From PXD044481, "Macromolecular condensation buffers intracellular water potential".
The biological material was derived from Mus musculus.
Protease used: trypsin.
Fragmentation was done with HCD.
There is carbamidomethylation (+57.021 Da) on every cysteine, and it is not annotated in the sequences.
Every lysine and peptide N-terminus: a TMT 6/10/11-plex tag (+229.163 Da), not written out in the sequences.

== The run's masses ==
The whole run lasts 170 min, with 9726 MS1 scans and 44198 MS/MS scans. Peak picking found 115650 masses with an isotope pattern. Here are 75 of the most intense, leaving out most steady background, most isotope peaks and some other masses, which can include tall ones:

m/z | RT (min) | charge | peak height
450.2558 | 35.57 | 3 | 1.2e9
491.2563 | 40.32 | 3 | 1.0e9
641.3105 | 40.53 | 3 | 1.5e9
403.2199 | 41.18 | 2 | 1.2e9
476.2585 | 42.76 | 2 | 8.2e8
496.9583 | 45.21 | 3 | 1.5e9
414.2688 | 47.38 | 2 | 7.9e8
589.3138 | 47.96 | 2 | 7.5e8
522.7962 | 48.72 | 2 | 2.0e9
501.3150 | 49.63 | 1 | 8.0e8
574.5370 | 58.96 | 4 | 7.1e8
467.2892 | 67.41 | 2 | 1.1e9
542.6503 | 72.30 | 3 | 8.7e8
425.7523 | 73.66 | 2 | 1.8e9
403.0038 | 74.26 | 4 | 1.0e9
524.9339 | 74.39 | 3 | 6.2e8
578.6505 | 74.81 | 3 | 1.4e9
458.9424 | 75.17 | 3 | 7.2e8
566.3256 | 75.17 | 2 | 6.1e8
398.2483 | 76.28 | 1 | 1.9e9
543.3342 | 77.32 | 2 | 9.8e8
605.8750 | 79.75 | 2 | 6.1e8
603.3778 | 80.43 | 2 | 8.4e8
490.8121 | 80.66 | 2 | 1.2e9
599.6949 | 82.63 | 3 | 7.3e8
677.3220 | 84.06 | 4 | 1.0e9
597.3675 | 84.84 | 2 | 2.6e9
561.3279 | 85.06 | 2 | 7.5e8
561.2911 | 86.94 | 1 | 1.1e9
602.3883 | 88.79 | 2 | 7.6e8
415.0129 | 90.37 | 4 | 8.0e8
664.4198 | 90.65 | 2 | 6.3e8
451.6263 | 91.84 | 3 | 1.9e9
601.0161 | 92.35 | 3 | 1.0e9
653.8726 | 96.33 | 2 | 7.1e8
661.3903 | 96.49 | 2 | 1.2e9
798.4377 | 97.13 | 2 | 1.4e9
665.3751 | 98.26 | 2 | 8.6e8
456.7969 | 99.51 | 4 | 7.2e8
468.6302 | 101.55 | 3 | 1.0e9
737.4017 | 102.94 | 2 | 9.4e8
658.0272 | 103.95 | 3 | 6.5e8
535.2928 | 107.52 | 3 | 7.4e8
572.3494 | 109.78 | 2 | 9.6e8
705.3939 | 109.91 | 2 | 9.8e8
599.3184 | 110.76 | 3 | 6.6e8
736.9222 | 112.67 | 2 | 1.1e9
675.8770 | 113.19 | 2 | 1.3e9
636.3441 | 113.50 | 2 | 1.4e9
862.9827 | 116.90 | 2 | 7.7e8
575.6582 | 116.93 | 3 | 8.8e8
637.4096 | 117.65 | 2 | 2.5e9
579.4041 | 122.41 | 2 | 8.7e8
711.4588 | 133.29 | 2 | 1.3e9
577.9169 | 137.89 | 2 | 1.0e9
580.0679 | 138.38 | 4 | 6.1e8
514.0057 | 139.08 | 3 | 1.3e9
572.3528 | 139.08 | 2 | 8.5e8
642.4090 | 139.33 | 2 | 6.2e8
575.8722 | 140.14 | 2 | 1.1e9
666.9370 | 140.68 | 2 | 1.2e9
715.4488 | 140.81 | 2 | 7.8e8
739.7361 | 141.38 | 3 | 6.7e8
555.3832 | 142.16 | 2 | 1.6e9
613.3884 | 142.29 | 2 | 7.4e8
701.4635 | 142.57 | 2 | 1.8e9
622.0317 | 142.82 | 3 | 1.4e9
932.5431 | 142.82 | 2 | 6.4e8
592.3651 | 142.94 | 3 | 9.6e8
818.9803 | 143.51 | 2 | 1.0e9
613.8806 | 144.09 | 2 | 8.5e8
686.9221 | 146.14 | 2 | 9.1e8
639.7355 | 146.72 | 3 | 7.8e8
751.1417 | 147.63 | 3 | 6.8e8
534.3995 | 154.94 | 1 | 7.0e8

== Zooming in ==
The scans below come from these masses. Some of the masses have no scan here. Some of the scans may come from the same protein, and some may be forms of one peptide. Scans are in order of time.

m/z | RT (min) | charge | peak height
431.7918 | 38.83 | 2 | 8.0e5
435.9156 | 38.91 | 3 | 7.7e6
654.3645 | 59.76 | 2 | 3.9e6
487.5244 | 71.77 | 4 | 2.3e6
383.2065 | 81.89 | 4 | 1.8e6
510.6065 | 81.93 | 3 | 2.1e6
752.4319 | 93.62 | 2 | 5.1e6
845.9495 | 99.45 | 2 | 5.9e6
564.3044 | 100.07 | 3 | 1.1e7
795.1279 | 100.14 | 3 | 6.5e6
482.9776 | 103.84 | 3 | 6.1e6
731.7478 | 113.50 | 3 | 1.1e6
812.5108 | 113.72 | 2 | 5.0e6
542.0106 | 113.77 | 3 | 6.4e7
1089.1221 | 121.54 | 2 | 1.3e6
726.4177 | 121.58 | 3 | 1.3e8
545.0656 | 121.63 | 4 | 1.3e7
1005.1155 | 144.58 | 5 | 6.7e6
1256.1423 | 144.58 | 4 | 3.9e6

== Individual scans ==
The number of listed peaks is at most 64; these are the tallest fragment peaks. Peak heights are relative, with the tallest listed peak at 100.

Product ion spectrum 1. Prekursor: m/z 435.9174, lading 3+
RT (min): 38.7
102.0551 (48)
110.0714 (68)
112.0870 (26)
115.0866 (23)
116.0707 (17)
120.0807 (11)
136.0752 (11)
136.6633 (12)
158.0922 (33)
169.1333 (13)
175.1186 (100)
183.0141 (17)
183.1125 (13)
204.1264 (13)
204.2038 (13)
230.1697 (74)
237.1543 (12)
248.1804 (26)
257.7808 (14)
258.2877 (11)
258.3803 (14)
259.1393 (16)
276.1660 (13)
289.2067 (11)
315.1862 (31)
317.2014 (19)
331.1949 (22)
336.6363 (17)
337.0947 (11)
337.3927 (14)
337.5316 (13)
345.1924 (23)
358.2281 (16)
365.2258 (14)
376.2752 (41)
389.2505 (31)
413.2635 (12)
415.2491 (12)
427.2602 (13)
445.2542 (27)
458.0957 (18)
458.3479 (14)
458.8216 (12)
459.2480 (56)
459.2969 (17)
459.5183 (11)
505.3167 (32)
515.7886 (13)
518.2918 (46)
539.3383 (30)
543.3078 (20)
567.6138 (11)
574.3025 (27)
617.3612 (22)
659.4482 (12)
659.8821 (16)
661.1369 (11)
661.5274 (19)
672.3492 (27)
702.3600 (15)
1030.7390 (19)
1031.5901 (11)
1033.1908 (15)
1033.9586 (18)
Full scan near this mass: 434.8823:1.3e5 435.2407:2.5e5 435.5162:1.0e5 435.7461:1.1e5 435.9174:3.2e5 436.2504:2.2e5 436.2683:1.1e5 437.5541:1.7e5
Peaks accounted for: 175.1186 = y1 | 230.1697 = intact tag | 459.2480 = b6^2 | 102.0551 = imm(E) | 518.2918 = y4 | 158.0922 = y1-17 | 389.2505 = y3 | 672.3492 = b4-17 | 112.0870 = imm(R-17) | 345.1924 = b4^2 | 617.3612 = y5 | 543.3078 = b3-17 | 317.2014 = b1 | 259.1393 = y2-17 | 276.1660 = y2 | 515.7886 = b7^2 | 237.1543 = b2^2 | 289.2067 = a1
Candidate sequences:
1. SRSEVELTR (strong)
From: GMP reductase 2 (Gmpr2, Q99L27)

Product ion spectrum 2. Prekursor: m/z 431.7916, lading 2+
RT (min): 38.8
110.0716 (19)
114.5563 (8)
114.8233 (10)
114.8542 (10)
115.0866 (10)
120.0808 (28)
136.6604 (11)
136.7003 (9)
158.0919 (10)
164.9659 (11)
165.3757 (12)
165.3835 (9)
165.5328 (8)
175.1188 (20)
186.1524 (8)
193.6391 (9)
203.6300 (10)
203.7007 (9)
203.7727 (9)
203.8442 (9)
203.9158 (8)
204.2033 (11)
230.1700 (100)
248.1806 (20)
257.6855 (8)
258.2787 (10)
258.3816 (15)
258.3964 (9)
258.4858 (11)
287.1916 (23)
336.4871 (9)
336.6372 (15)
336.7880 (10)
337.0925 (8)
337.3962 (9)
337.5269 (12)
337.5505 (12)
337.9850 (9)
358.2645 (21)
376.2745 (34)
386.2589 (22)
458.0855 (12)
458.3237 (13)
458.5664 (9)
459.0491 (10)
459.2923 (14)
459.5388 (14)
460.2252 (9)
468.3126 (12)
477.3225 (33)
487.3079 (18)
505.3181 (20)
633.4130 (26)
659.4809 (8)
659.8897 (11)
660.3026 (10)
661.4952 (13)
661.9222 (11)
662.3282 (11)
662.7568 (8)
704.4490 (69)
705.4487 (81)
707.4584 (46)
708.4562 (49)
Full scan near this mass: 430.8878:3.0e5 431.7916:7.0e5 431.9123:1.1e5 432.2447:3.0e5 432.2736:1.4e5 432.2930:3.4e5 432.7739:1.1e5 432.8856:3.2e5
Peaks accounted for: -
Candidate sequences: no reliable match

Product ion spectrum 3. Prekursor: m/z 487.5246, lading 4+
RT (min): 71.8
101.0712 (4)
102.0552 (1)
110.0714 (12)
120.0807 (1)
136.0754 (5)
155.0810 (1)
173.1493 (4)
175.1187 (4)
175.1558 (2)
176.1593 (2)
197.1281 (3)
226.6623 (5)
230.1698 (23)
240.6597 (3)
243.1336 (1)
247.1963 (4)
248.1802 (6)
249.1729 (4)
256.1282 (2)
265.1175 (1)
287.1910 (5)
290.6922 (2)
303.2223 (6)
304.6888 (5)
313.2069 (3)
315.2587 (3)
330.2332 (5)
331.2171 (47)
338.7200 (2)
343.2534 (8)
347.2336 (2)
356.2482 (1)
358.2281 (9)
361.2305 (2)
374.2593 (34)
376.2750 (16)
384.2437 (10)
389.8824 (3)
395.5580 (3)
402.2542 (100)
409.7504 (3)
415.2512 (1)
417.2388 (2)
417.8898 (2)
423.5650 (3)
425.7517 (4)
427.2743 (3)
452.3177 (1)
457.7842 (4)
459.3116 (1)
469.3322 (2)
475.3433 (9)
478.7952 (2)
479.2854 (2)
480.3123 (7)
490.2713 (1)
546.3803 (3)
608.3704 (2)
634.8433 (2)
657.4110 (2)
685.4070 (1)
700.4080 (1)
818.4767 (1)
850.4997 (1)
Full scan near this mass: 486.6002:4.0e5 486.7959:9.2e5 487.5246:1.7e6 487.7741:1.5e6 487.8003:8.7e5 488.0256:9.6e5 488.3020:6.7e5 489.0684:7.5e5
Peaks accounted for: -
Candidate sequences: no reliable match

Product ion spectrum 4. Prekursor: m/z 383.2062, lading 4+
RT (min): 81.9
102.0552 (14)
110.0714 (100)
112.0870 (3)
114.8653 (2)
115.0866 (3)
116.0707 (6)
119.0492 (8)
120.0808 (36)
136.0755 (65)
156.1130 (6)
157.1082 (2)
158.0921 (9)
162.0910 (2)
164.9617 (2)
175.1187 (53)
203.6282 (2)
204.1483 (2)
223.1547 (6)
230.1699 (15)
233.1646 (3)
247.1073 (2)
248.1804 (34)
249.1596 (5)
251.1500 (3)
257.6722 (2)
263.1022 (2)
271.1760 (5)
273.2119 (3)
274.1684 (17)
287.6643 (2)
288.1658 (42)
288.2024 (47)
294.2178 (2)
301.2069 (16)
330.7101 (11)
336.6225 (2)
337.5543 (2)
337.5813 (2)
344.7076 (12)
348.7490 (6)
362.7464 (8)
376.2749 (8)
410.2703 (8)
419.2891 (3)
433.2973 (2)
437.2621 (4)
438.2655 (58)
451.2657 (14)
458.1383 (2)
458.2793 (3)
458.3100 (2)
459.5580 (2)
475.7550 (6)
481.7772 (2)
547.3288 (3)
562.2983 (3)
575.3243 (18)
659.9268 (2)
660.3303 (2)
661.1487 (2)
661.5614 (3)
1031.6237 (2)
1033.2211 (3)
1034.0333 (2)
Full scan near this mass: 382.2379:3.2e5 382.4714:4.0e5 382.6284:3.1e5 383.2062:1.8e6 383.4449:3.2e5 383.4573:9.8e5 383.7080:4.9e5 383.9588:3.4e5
Peaks accounted for: 110.0714 = imm(H) | 136.0755 = imm(Y) | 438.2655 = b2 | 175.1187 = y1 | 288.2024 = y2 | 288.1658 = b3^2 | 120.0808 = imm(F) | 575.3243 = b3 | 301.2069 = b1 | 230.1699 = intact tag | 451.2657 = y3 | 102.0552 = imm(E) | 344.7076 = b4^2 | 158.0921 = y1-17 | 410.2703 = a2 | 475.7550 = b6^2 | 223.1547 = internal HI-28 | 271.1760 = y2-17 | 547.3288 = a3 | 112.0870 = imm(R-17) | 273.2119 = a1 | 562.2983 = y4-18 | 251.1500 = internal HI | 157.1082 = y1-18 | 263.1022 = internal FD
Candidate sequences:
1. AHHIFDEYIR (very strong)
From: Regulator of G-protein signaling 16 (Rgs16, P97428)

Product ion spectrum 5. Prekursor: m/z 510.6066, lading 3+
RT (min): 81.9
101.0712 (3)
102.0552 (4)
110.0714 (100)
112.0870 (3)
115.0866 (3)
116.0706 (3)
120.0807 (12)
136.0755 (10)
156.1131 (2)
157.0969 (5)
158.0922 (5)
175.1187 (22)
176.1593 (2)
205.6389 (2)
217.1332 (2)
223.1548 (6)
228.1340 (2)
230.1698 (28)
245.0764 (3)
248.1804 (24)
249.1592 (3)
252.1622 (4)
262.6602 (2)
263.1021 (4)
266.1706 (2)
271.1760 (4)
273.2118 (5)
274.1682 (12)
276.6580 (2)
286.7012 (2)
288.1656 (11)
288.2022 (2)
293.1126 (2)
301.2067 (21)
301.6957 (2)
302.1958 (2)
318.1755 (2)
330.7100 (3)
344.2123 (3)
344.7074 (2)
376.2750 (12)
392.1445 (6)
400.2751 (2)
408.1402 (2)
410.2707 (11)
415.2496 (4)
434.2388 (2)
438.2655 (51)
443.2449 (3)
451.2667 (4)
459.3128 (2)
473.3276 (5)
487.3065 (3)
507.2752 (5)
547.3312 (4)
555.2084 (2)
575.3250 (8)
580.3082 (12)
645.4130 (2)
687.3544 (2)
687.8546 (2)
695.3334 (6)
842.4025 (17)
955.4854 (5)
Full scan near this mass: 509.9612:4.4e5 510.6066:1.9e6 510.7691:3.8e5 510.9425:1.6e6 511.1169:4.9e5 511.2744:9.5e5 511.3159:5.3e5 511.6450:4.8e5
Same neutral mass as scan 4, at another charge and at about the same time. Recurring here: that scan's b1, b2, b3, b3^2, b4^2, y1, y2 and y3.
Peaks accounted for: 110.0714 = imm(H) | 438.2655 = b2 | 230.1698 = intact tag | 175.1187 = y1 | 301.2067 = b1 | 842.4025 = y6 | 120.0807 = imm(F) | 580.3082 = y4 | 288.1656 = b3^2 | 410.2707 = a2 | 136.0755 = imm(Y) | 575.3250 = b3 | 392.1445 = internal FDE | 695.3334 = y5 | 955.4854 = y7 | 273.2118 = a1 | 158.0922 = y1-17 | 547.3312 = a3 | 102.0552 = imm(E) | 451.2667 = y3 | 271.1760 = y2-17 | 263.1021 = internal FD | 112.0870 = imm(R-17) | 245.0764 = internal DE | 293.1126 = internal EY | 344.7074 = b4^2 | 288.2022 = y2 | 434.2388 = y3-17 | 408.1402 = internal DEY | 555.2084 = internal FDEY
Candidate sequences:
1. AHHIFDEYIR (very strong)
From: Regulator of G-protein signaling 16 (Rgs16, P97428)

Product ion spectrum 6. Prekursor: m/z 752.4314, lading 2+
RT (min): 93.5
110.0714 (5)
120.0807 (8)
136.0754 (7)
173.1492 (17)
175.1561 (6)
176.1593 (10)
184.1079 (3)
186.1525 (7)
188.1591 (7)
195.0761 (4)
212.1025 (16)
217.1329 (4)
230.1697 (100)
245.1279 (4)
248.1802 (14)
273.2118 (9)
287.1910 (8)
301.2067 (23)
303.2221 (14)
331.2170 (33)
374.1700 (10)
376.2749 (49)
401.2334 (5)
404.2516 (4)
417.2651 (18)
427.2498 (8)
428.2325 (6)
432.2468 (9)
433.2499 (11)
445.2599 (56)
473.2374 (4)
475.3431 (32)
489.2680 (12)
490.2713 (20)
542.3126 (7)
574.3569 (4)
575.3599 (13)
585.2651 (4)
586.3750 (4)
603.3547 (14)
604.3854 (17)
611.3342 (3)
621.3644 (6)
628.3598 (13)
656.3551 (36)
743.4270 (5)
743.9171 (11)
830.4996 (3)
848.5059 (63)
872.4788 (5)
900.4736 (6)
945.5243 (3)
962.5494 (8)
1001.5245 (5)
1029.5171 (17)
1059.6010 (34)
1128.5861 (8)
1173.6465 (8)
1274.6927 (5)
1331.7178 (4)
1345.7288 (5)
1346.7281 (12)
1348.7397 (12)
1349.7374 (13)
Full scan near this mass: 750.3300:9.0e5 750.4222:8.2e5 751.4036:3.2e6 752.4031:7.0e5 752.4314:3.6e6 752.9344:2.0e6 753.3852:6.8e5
Peaks accounted for: 230.1697 = intact tag | 848.5059 = y5 | 445.2599 = b2 | 376.2749 = y1 | 656.3551 = b4 | 1059.6010 = y7 | 331.2170 = b1 | 475.3431 = y2 | 417.2651 = a2 | 1029.5171 = b7 | 604.3854 = y3 | 212.1025 = internal NP | 303.2221 = a1 | 628.3598 = a4 | 743.9171 = prec-17^2 | 374.1700 = internal PFE | 427.2498 = b2-18 | 1128.5861 = b8 | 120.0807 = imm(F) | 1173.6465 = y8 | 962.5494 = y6 | 542.3126 = b3 | 900.4736 = b6 | 428.2325 = b2-17 | 1001.5245 = a7 | 743.4270 = prec-18^2 | 872.4788 = a6 | 245.1279 = internal PF | 585.2651 = internal PNPFE | 586.3750 = y3-18 | 473.2374 = internal PFEV | 217.1329 = internal PF-28 | 830.4996 = y5-18 | 945.5243 = y6-17 | 184.1079 = internal NP-28
Candidate sequences:
1. TNPNPFEVK (very strong)
From: Nucleolar protein 14 (Nop14, Q8R3N1)

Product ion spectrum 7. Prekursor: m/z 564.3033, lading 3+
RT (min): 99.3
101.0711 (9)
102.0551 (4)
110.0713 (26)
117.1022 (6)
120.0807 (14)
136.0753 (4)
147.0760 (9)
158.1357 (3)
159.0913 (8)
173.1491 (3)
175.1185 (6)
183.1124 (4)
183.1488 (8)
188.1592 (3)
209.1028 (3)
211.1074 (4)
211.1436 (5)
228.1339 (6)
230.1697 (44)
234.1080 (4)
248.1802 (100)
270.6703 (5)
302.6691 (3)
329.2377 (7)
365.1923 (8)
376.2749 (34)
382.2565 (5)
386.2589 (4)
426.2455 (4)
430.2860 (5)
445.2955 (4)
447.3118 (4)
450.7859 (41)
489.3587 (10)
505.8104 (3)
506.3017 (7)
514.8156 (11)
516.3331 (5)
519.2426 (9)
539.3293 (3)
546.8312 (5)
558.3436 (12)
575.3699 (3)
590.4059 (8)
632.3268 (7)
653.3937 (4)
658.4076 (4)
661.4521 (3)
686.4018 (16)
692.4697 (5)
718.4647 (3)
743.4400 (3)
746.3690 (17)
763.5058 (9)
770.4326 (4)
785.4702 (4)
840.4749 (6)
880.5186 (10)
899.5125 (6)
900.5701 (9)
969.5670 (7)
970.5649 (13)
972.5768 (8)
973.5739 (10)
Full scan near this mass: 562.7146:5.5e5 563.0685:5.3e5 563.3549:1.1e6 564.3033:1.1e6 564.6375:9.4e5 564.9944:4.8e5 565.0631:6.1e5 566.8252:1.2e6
Peaks accounted for: 230.1697 = intact tag | 686.4018 = b4 | 120.0807 = imm(F) | 558.3436 = b3 | 147.0760 = y1 | 101.0711 = imm(Q) | 329.2377 = b1 | 899.5125 = b6 | 430.2860 = b2 | 658.4076 = a4 | 234.1080 = y2 | 785.4702 = b5
Candidate sequences:
1. VTQQVNPIFSNSQ (strong)
From: GMP reductase 2 (Gmpr2, Q99L27)

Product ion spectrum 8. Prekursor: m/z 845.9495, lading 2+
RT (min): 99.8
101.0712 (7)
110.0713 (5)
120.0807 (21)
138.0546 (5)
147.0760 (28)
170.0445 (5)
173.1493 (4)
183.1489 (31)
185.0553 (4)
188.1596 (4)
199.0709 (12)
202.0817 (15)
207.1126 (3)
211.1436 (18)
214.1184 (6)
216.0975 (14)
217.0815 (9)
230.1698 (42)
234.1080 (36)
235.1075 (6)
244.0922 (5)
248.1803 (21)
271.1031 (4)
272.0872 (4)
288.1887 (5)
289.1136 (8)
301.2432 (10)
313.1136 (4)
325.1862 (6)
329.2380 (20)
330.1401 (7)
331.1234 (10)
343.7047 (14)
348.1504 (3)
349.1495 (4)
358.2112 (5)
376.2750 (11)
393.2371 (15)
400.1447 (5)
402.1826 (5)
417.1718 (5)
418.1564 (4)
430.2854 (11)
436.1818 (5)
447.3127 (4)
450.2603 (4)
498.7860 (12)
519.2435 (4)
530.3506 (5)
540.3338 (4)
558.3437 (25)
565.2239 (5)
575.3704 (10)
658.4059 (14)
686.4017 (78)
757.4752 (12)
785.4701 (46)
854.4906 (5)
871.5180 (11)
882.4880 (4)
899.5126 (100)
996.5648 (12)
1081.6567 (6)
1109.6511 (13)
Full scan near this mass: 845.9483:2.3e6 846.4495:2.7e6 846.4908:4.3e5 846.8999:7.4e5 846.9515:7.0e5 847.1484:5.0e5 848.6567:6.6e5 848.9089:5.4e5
The same neutral mass as scan 7, in a different charge state and at about the same time. Shared peaks include that scan's b1, b2, b3, b4, b5, b6, y1 and y2.
Peaks accounted for: 899.5126 = b6 | 686.4017 = b4 | 785.4701 = b5 | 230.1698 = intact tag | 234.1080 = y2 | 183.1489 = internal PI-28 | 147.0760 = y1 | 558.3437 = b3 | 120.0807 = imm(F) | 329.2380 = b1 | 211.1436 = internal PI | 202.0817 = internal SN | 658.4059 = a4 | 216.0975 = y2-18 | 1109.6511 = b8 | 996.5648 = b7 | 757.4752 = a5 | 430.2854 = b2 | 871.5180 = a6 | 331.1234 = y3-17 | 301.2432 = a1 | 217.0815 = y2-17 | 289.1136 = internal SNS | 330.1401 = y3-18 | 101.0712 = imm(Q) | 214.1184 = internal VN | 325.1862 = internal NPI | 1081.6567 = a8 | 235.1075 = internal FS | 565.2239 = y5-17 | 530.3506 = a3 | 436.1818 = internal FSNS | 358.2112 = internal PIF | 417.1718 = y4-18 | 882.4880 = b6-17 | 349.1495 = internal FSN | 418.1564 = y4-17 | 540.3338 = b3-18 | 271.1031 = internal SNS-18 | 348.1504 = y3 | 207.1126 = internal FS-28
Candidate sequences:
1. VTQQVNPIFSNSQ (very strong)
From: GMP reductase 2 (Gmpr2, Q99L27)

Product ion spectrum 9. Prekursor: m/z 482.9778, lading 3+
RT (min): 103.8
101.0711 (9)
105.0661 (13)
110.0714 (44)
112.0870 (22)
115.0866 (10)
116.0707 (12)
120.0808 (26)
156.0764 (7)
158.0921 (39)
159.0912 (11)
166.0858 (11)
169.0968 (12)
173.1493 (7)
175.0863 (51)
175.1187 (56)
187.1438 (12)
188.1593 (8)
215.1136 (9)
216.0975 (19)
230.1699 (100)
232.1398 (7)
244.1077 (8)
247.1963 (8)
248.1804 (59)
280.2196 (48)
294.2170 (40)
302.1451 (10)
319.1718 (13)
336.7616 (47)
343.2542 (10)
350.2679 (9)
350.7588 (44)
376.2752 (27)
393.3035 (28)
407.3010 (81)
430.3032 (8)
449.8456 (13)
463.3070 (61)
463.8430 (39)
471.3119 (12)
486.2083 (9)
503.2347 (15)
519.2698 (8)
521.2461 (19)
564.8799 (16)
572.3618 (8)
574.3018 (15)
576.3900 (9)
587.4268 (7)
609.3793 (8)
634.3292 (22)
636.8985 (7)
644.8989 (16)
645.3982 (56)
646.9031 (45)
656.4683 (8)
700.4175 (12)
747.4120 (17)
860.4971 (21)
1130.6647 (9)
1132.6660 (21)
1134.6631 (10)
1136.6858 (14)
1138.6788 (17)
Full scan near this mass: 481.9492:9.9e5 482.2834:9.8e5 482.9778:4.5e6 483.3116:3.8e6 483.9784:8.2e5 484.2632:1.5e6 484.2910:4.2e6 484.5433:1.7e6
Peaks accounted for: -
Candidate sequences: unassigned

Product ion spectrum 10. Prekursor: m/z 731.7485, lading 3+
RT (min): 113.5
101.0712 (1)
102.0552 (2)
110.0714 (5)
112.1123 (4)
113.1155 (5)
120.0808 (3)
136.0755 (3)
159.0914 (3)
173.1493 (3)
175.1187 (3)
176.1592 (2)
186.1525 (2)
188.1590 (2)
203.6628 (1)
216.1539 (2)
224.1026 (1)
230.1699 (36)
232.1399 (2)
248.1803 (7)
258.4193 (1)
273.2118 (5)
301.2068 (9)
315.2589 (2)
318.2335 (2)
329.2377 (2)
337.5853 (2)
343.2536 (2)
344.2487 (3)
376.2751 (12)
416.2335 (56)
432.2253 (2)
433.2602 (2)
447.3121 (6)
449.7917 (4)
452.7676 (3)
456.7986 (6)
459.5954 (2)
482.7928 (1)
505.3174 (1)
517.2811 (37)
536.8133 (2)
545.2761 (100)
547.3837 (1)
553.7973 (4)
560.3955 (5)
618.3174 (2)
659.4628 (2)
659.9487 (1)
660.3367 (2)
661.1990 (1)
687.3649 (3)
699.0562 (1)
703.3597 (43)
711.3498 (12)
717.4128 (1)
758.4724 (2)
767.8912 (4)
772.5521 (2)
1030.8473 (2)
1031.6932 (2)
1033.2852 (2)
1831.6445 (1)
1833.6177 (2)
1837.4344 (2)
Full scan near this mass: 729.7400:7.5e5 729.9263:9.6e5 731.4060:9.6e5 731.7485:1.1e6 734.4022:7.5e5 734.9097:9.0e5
Peaks accounted for: 230.1699 = intact tag | 711.3498 = b8^2 | 376.2751 = y1 | 447.3121 = y2 | 560.3955 = y3 | 553.7973 = b5^2 | 767.8912 = b9^2 | 452.7676 = b3^2 | 159.0914 = imm(W) | 618.3174 = b6^2 | 772.5521 = y5 | 659.4628 = y4 | 102.0552 = imm(E)
Candidate sequences:
1. W[+15.9949]KDSDEADLVLAK (moderate)
From: Chromobox protein homolog 3 (Cbx3, P23198), if the peptide is right

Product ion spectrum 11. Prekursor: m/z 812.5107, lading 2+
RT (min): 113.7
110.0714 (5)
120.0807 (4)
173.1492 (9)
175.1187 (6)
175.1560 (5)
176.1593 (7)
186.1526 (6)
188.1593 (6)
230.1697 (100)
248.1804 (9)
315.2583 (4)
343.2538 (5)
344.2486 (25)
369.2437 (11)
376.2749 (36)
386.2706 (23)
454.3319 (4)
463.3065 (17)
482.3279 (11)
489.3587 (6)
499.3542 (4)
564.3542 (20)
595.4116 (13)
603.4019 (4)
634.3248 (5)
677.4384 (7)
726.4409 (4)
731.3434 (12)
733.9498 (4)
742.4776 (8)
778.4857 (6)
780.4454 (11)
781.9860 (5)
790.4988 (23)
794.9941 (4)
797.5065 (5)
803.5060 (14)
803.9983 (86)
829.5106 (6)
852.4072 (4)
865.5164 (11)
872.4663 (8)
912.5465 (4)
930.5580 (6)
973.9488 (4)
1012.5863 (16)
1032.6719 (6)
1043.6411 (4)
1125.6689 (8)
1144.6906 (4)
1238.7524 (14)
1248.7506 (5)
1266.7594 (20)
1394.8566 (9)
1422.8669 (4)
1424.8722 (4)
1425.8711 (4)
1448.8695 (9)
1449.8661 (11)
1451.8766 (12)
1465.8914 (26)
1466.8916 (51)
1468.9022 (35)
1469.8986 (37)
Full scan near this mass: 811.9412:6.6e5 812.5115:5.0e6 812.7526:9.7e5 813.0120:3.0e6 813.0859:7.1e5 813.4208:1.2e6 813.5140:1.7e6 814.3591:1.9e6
Peaks accounted for: 230.1697 = intact tag | 803.9983 = prec-17^2 | 376.2749 = y1 | 386.2706 = b1 | 564.3542 = y3 | 463.3065 = y2 | 1012.5863 = y7 | 1238.7524 = y9 | 803.5060 = prec-18^2 | 595.4116 = b3-17 | 865.5164 = y6 | 482.3279 = b2-17 | 1125.6689 = y8 | 742.4776 = b4-17 | 677.4384 = y4 | 778.4857 = y5 | 930.5580 = b6-17 | 829.5106 = b5-17 | 1248.7506 = b9 | 1144.6906 = b8-17 | 1043.6411 = b7-17 | 499.3542 = b2 | 120.0807 = imm(F)
Candidate sequences:
1. RLIFSTITSK (very strong)
From: 26S proteasome regulatory subunit 6B (Psmc4, P54775)

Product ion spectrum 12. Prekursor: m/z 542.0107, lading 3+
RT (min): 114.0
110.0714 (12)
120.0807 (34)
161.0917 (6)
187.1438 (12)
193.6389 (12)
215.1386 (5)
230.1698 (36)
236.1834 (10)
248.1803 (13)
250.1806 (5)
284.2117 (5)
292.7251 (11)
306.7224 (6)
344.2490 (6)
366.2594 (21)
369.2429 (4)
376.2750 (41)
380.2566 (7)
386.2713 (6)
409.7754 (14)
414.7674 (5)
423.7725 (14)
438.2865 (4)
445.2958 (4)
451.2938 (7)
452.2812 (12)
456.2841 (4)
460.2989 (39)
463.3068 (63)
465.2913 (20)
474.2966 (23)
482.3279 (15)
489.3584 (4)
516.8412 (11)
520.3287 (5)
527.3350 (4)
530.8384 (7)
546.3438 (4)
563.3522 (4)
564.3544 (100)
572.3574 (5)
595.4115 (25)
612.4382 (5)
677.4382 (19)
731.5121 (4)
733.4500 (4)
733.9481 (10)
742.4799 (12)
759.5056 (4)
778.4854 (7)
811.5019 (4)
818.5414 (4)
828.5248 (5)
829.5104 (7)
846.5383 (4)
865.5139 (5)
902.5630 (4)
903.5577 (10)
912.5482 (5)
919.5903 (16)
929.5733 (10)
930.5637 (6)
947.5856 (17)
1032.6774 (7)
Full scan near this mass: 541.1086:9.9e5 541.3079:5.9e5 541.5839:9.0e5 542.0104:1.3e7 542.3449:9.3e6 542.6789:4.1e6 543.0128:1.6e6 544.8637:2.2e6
The same neutral mass as scan 11, at another charge and at about the same time. The peaks in common include scan 11's b1, y1, y2, y3, y4, y5 and y6.
Peaks accounted for: 564.3544 = y3 | 463.3068 = y2 | 376.2750 = y1 | 230.1698 = intact tag | 120.0807 = imm(F) | 595.4115 = b3-17 | 474.2966 = b6^2 | 465.2913 = b6-18^2 | 677.4382 = y4 | 947.5856 = b6 | 919.5903 = a6 | 482.3279 = b2-17 | 423.7725 = b5^2 | 193.6389 = b1^2 | 187.1438 = internal TI-28 | 742.4799 = b4-17 | 929.5733 = b6-18 | 380.2566 = b4^2 | 530.8384 = b7^2 | 778.4854 = y5 | 829.5104 = b5-17 | 306.7224 = b3^2 | 930.5637 = b6-17 | 386.2713 = b1 | 572.3574 = b8-18^2 | 612.4382 = b3 | 215.1386 = internal TI | 414.7674 = b5-18^2 | 250.1806 = b2^2 | 828.5248 = b5-18 | 865.5139 = y6 | 759.5056 = b4 | 846.5383 = b5 | 731.5121 = a4 | 546.3438 = y3-18 | 818.5414 = a5 | 445.2958 = y2-18
Candidate sequences:
1. RLIFSTITSK (very strong)
From: 26S proteasome regulatory subunit 6B (Psmc4, P54775)

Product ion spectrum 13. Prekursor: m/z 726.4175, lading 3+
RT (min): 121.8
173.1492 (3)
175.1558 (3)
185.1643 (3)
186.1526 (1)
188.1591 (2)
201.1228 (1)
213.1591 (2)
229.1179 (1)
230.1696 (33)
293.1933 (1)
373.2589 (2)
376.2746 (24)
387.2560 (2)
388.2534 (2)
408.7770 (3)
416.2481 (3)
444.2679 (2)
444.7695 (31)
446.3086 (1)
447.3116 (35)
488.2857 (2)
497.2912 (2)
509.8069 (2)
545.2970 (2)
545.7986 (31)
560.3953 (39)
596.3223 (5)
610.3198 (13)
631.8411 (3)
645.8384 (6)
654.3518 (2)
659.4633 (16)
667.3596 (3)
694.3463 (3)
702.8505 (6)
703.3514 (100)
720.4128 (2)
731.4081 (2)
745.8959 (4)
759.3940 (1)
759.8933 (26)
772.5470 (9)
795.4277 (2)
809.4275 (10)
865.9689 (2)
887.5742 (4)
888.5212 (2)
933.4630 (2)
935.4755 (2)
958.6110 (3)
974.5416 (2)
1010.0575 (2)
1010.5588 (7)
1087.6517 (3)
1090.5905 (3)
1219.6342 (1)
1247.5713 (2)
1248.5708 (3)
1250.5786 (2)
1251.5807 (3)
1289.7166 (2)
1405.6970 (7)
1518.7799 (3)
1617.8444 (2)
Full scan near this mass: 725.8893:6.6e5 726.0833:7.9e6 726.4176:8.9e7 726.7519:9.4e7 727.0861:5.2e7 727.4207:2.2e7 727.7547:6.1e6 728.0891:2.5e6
Peaks accounted for: 703.3514 = b8^2 | 560.3953 = y3 | 447.3116 = y2 | 230.1696 = intact tag | 545.7986 = b5^2 | 444.7695 = b3^2 | 759.8933 = b9^2 | 376.2746 = y1 | 659.4633 = y4 | 610.3198 = b6^2 | 809.4275 = b10^2 | 772.5470 = y5 | 1405.6970 = b8 | 645.8384 = b7^2 | 887.5742 = y6 | 416.2481 = b1 | 185.1643 = internal LV-28 | 1087.6517 = y8 | 694.3463 = b8-18^2 | 958.6110 = y7 | 1518.7799 = b9 | 1090.5905 = b5 | 1289.7166 = y10 | 865.9689 = b11^2 | 720.4128 = prec-18^3 | 387.2560 = b2^2 | 488.2857 = b4^2 | 213.1591 = internal LV | 1617.8444 = b10 | 388.2534 = a1 | 201.1228 = internal DL-28 | 229.1179 = internal DL | 1219.6342 = b6
Candidate sequences:
1. WKDSDEADLVLAK (very strong)
From: Chromobox protein homolog 3 (Cbx3, P23198)

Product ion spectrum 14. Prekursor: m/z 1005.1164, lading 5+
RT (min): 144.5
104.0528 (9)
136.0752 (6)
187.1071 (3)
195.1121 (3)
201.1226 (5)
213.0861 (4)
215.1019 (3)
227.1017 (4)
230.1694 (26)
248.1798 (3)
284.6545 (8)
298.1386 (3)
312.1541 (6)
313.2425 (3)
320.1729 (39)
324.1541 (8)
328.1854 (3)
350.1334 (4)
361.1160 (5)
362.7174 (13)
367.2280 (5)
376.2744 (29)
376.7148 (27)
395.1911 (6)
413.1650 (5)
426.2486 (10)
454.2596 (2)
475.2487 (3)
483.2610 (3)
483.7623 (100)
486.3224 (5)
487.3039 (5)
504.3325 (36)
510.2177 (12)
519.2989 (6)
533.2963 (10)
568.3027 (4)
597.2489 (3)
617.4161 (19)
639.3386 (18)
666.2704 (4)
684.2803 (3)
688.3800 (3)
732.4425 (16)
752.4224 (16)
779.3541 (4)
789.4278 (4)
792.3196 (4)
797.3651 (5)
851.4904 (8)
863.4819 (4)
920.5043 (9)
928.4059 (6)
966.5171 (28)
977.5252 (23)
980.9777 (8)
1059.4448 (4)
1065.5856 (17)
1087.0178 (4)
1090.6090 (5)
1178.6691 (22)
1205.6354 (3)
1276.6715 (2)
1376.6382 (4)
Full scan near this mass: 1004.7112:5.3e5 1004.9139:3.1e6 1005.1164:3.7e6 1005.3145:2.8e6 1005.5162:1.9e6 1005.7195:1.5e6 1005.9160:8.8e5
Peaks accounted for: 483.7623 = b7^2 | 320.1729 = b4^2 | 504.3325 = y2 | 376.2744 = y1 | 966.5171 = b7 | 376.7148 = b5^2 | 230.1694 = intact tag | 977.5252 = y7 | 1178.6691 = b9 | 617.4161 = y3 | 639.3386 = b4 | 1065.5856 = b8 | 732.4425 = y4 | 752.4224 = b5 | 510.2177 = internal PPEAD | 426.2486 = b6^2 | 533.2963 = b8^2 | 104.0528 = imm(M) | 920.5043 = y6 | 324.1541 = internal PPE | 284.6545 = b3^2 | 851.4904 = b6 | 136.0752 = imm(Y) | 395.1911 = internal PPEA | 312.1541 = internal PDV | 367.2280 = b1 | 361.1160 = internal GGMD | 413.1650 = internal PEAD | 487.3039 = y2-17 | 1090.6090 = y8 | 201.1226 = internal SI | 486.3224 = y2-18 | 568.3027 = b3 | 863.4819 = y5 | 213.0861 = internal PD | 227.1017 = internal PE | 350.1334 = internal YAD | 215.1019 = internal VD | 187.1071 = internal VD-28 | 597.2489 = internal PPEADS | 1205.6354 = y9 | 195.1121 = internal PP | 475.2487 = b7-17^2 | 328.1854 = internal LVD | 688.3800 = internal SDQK | 298.1386 = internal PEA | 1276.6715 = y10 | 454.2596 = b2
Candidate sequences:
1. HSNALVDVLPPEADSSIMMLTSDQKPDVMYADIGGMDIQK picked at isotope +2 (strong)
From: 26S proteasome regulatory subunit 6B (Psmc4, P54775)

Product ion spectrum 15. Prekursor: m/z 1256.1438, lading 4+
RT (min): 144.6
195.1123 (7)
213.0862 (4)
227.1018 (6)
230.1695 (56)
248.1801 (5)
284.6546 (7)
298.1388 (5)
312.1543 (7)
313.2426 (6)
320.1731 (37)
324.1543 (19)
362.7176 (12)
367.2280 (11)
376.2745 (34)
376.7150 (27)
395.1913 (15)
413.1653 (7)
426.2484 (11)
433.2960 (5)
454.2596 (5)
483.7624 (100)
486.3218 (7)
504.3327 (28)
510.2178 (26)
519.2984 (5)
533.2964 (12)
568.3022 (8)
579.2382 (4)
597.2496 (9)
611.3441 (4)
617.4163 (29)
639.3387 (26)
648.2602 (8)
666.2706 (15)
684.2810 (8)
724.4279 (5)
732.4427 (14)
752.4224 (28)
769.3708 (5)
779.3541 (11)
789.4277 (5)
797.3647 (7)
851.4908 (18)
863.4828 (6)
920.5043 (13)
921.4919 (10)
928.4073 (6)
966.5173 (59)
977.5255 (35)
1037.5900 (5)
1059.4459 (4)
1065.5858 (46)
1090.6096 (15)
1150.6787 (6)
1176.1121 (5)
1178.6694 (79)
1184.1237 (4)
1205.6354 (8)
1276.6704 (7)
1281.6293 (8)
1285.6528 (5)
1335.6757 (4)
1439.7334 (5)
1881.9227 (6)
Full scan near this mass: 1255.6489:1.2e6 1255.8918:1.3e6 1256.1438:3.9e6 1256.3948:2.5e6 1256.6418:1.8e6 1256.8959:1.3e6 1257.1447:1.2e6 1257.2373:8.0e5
Peaks accounted for: 483.7624 = b7^2 | 1178.6694 = b9 | 966.5173 = b7 | 230.1695 = intact tag | 1065.5858 = b8 | 320.1731 = b4^2 | 977.5255 = y7 | 376.2745 = y1 | 617.4163 = y3 | 504.3327 = y2 | 752.4224 = b5 | 376.7150 = b5^2 | 639.3387 = b4 | 510.2178 = internal PPEAD | 324.1543 = internal PPE | 851.4908 = b6 | 1090.6096 = y8 | 395.1913 = internal PPEA | 732.4427 = y4 | 920.5043 = y6 | 533.2964 = b8^2 | 367.2280 = b1 | 426.2484 = b6^2 | 597.2496 = internal PPEADS | 1205.6354 = y9 | 568.3022 = b3 | 1276.6704 = y10 | 486.3218 = y2-18 | 413.1653 = internal PEAD | 195.1123 = internal PP | 284.6546 = b3^2 | 312.1543 = internal PDV | 1881.9227 = y15 | 863.4828 = y5 | 1150.6787 = a9 | 227.1018 = internal PE | 454.2596 = b2 | 298.1388 = internal PEA | 724.4279 = a5 | 1439.7334 = y11 | 1037.5900 = a8 | 1184.1237 = y17^2 | 213.0862 = internal PD | 611.3441 = a4 | 1335.6757 = y20^2
Candidate sequences:
1. HSNALVDVLPPEADSSIMMLTSDQKPDVMYADIGGMDIQK picked at isotope +2 (very strong)
From: 26S proteasome regulatory subunit 6B (Psmc4, P54775)

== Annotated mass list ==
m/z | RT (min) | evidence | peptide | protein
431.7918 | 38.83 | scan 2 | unassigned | -
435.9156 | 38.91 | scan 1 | SRSEVELTR | Gmpr2
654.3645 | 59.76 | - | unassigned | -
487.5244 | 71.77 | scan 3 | unassigned | -
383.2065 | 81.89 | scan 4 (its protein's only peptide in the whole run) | AHHIFDEYIR | Rgs16 (rests on one peptide)
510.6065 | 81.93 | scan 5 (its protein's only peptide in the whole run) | AHHIFDEYIR | Rgs16 (rests on one peptide)
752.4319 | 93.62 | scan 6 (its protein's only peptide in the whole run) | TNPNPFEVK | Nop14 (rests on one peptide)
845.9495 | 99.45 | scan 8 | VTQQVNPIFSNSQ | Gmpr2
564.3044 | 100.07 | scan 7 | VTQQVNPIFSNSQ | Gmpr2
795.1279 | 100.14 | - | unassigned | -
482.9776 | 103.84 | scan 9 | unassigned | -
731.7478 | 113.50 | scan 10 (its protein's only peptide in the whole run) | W[+15.9949]KDSDEADLVLAK (uncertain) | Cbx3, if the peptide is right (rests on one peptide)
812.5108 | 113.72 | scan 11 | RLIFSTITSK | Psmc4
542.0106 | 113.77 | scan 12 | RLIFSTITSK | Psmc4
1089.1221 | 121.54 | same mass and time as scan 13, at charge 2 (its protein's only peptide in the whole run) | WKDSDEADLVLAK | Cbx3 (rests on one peptide)
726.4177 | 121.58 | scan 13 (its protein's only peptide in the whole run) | WKDSDEADLVLAK | Cbx3 (rests on one peptide)
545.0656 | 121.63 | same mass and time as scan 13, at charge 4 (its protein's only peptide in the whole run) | WKDSDEADLVLAK | Cbx3 (rests on one peptide)
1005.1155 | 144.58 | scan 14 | HSNALVDVLPPEADSSIMMLTSDQKPDVMYADIGGMDIQK picked at isotope +2 | Psmc4
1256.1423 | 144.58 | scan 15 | HSNALVDVLPPEADSSIMMLTSDQKPDVMYADIGGMDIQK picked at isotope +2 | Psmc4

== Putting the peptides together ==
- Scans 1, 7 and 8: 2 peptides of GMP reductase 2 (Gmpr2, Q99L27). These scans cover residues 26-34 and 336-348 of its 348 residues.
- Scans 11, 12, 14 and 15: 2 peptides of 26S proteasome regulatory subunit 6B (Psmc4, P54775). These scans cover residues 135-174 and 342-351 of its 418 residues.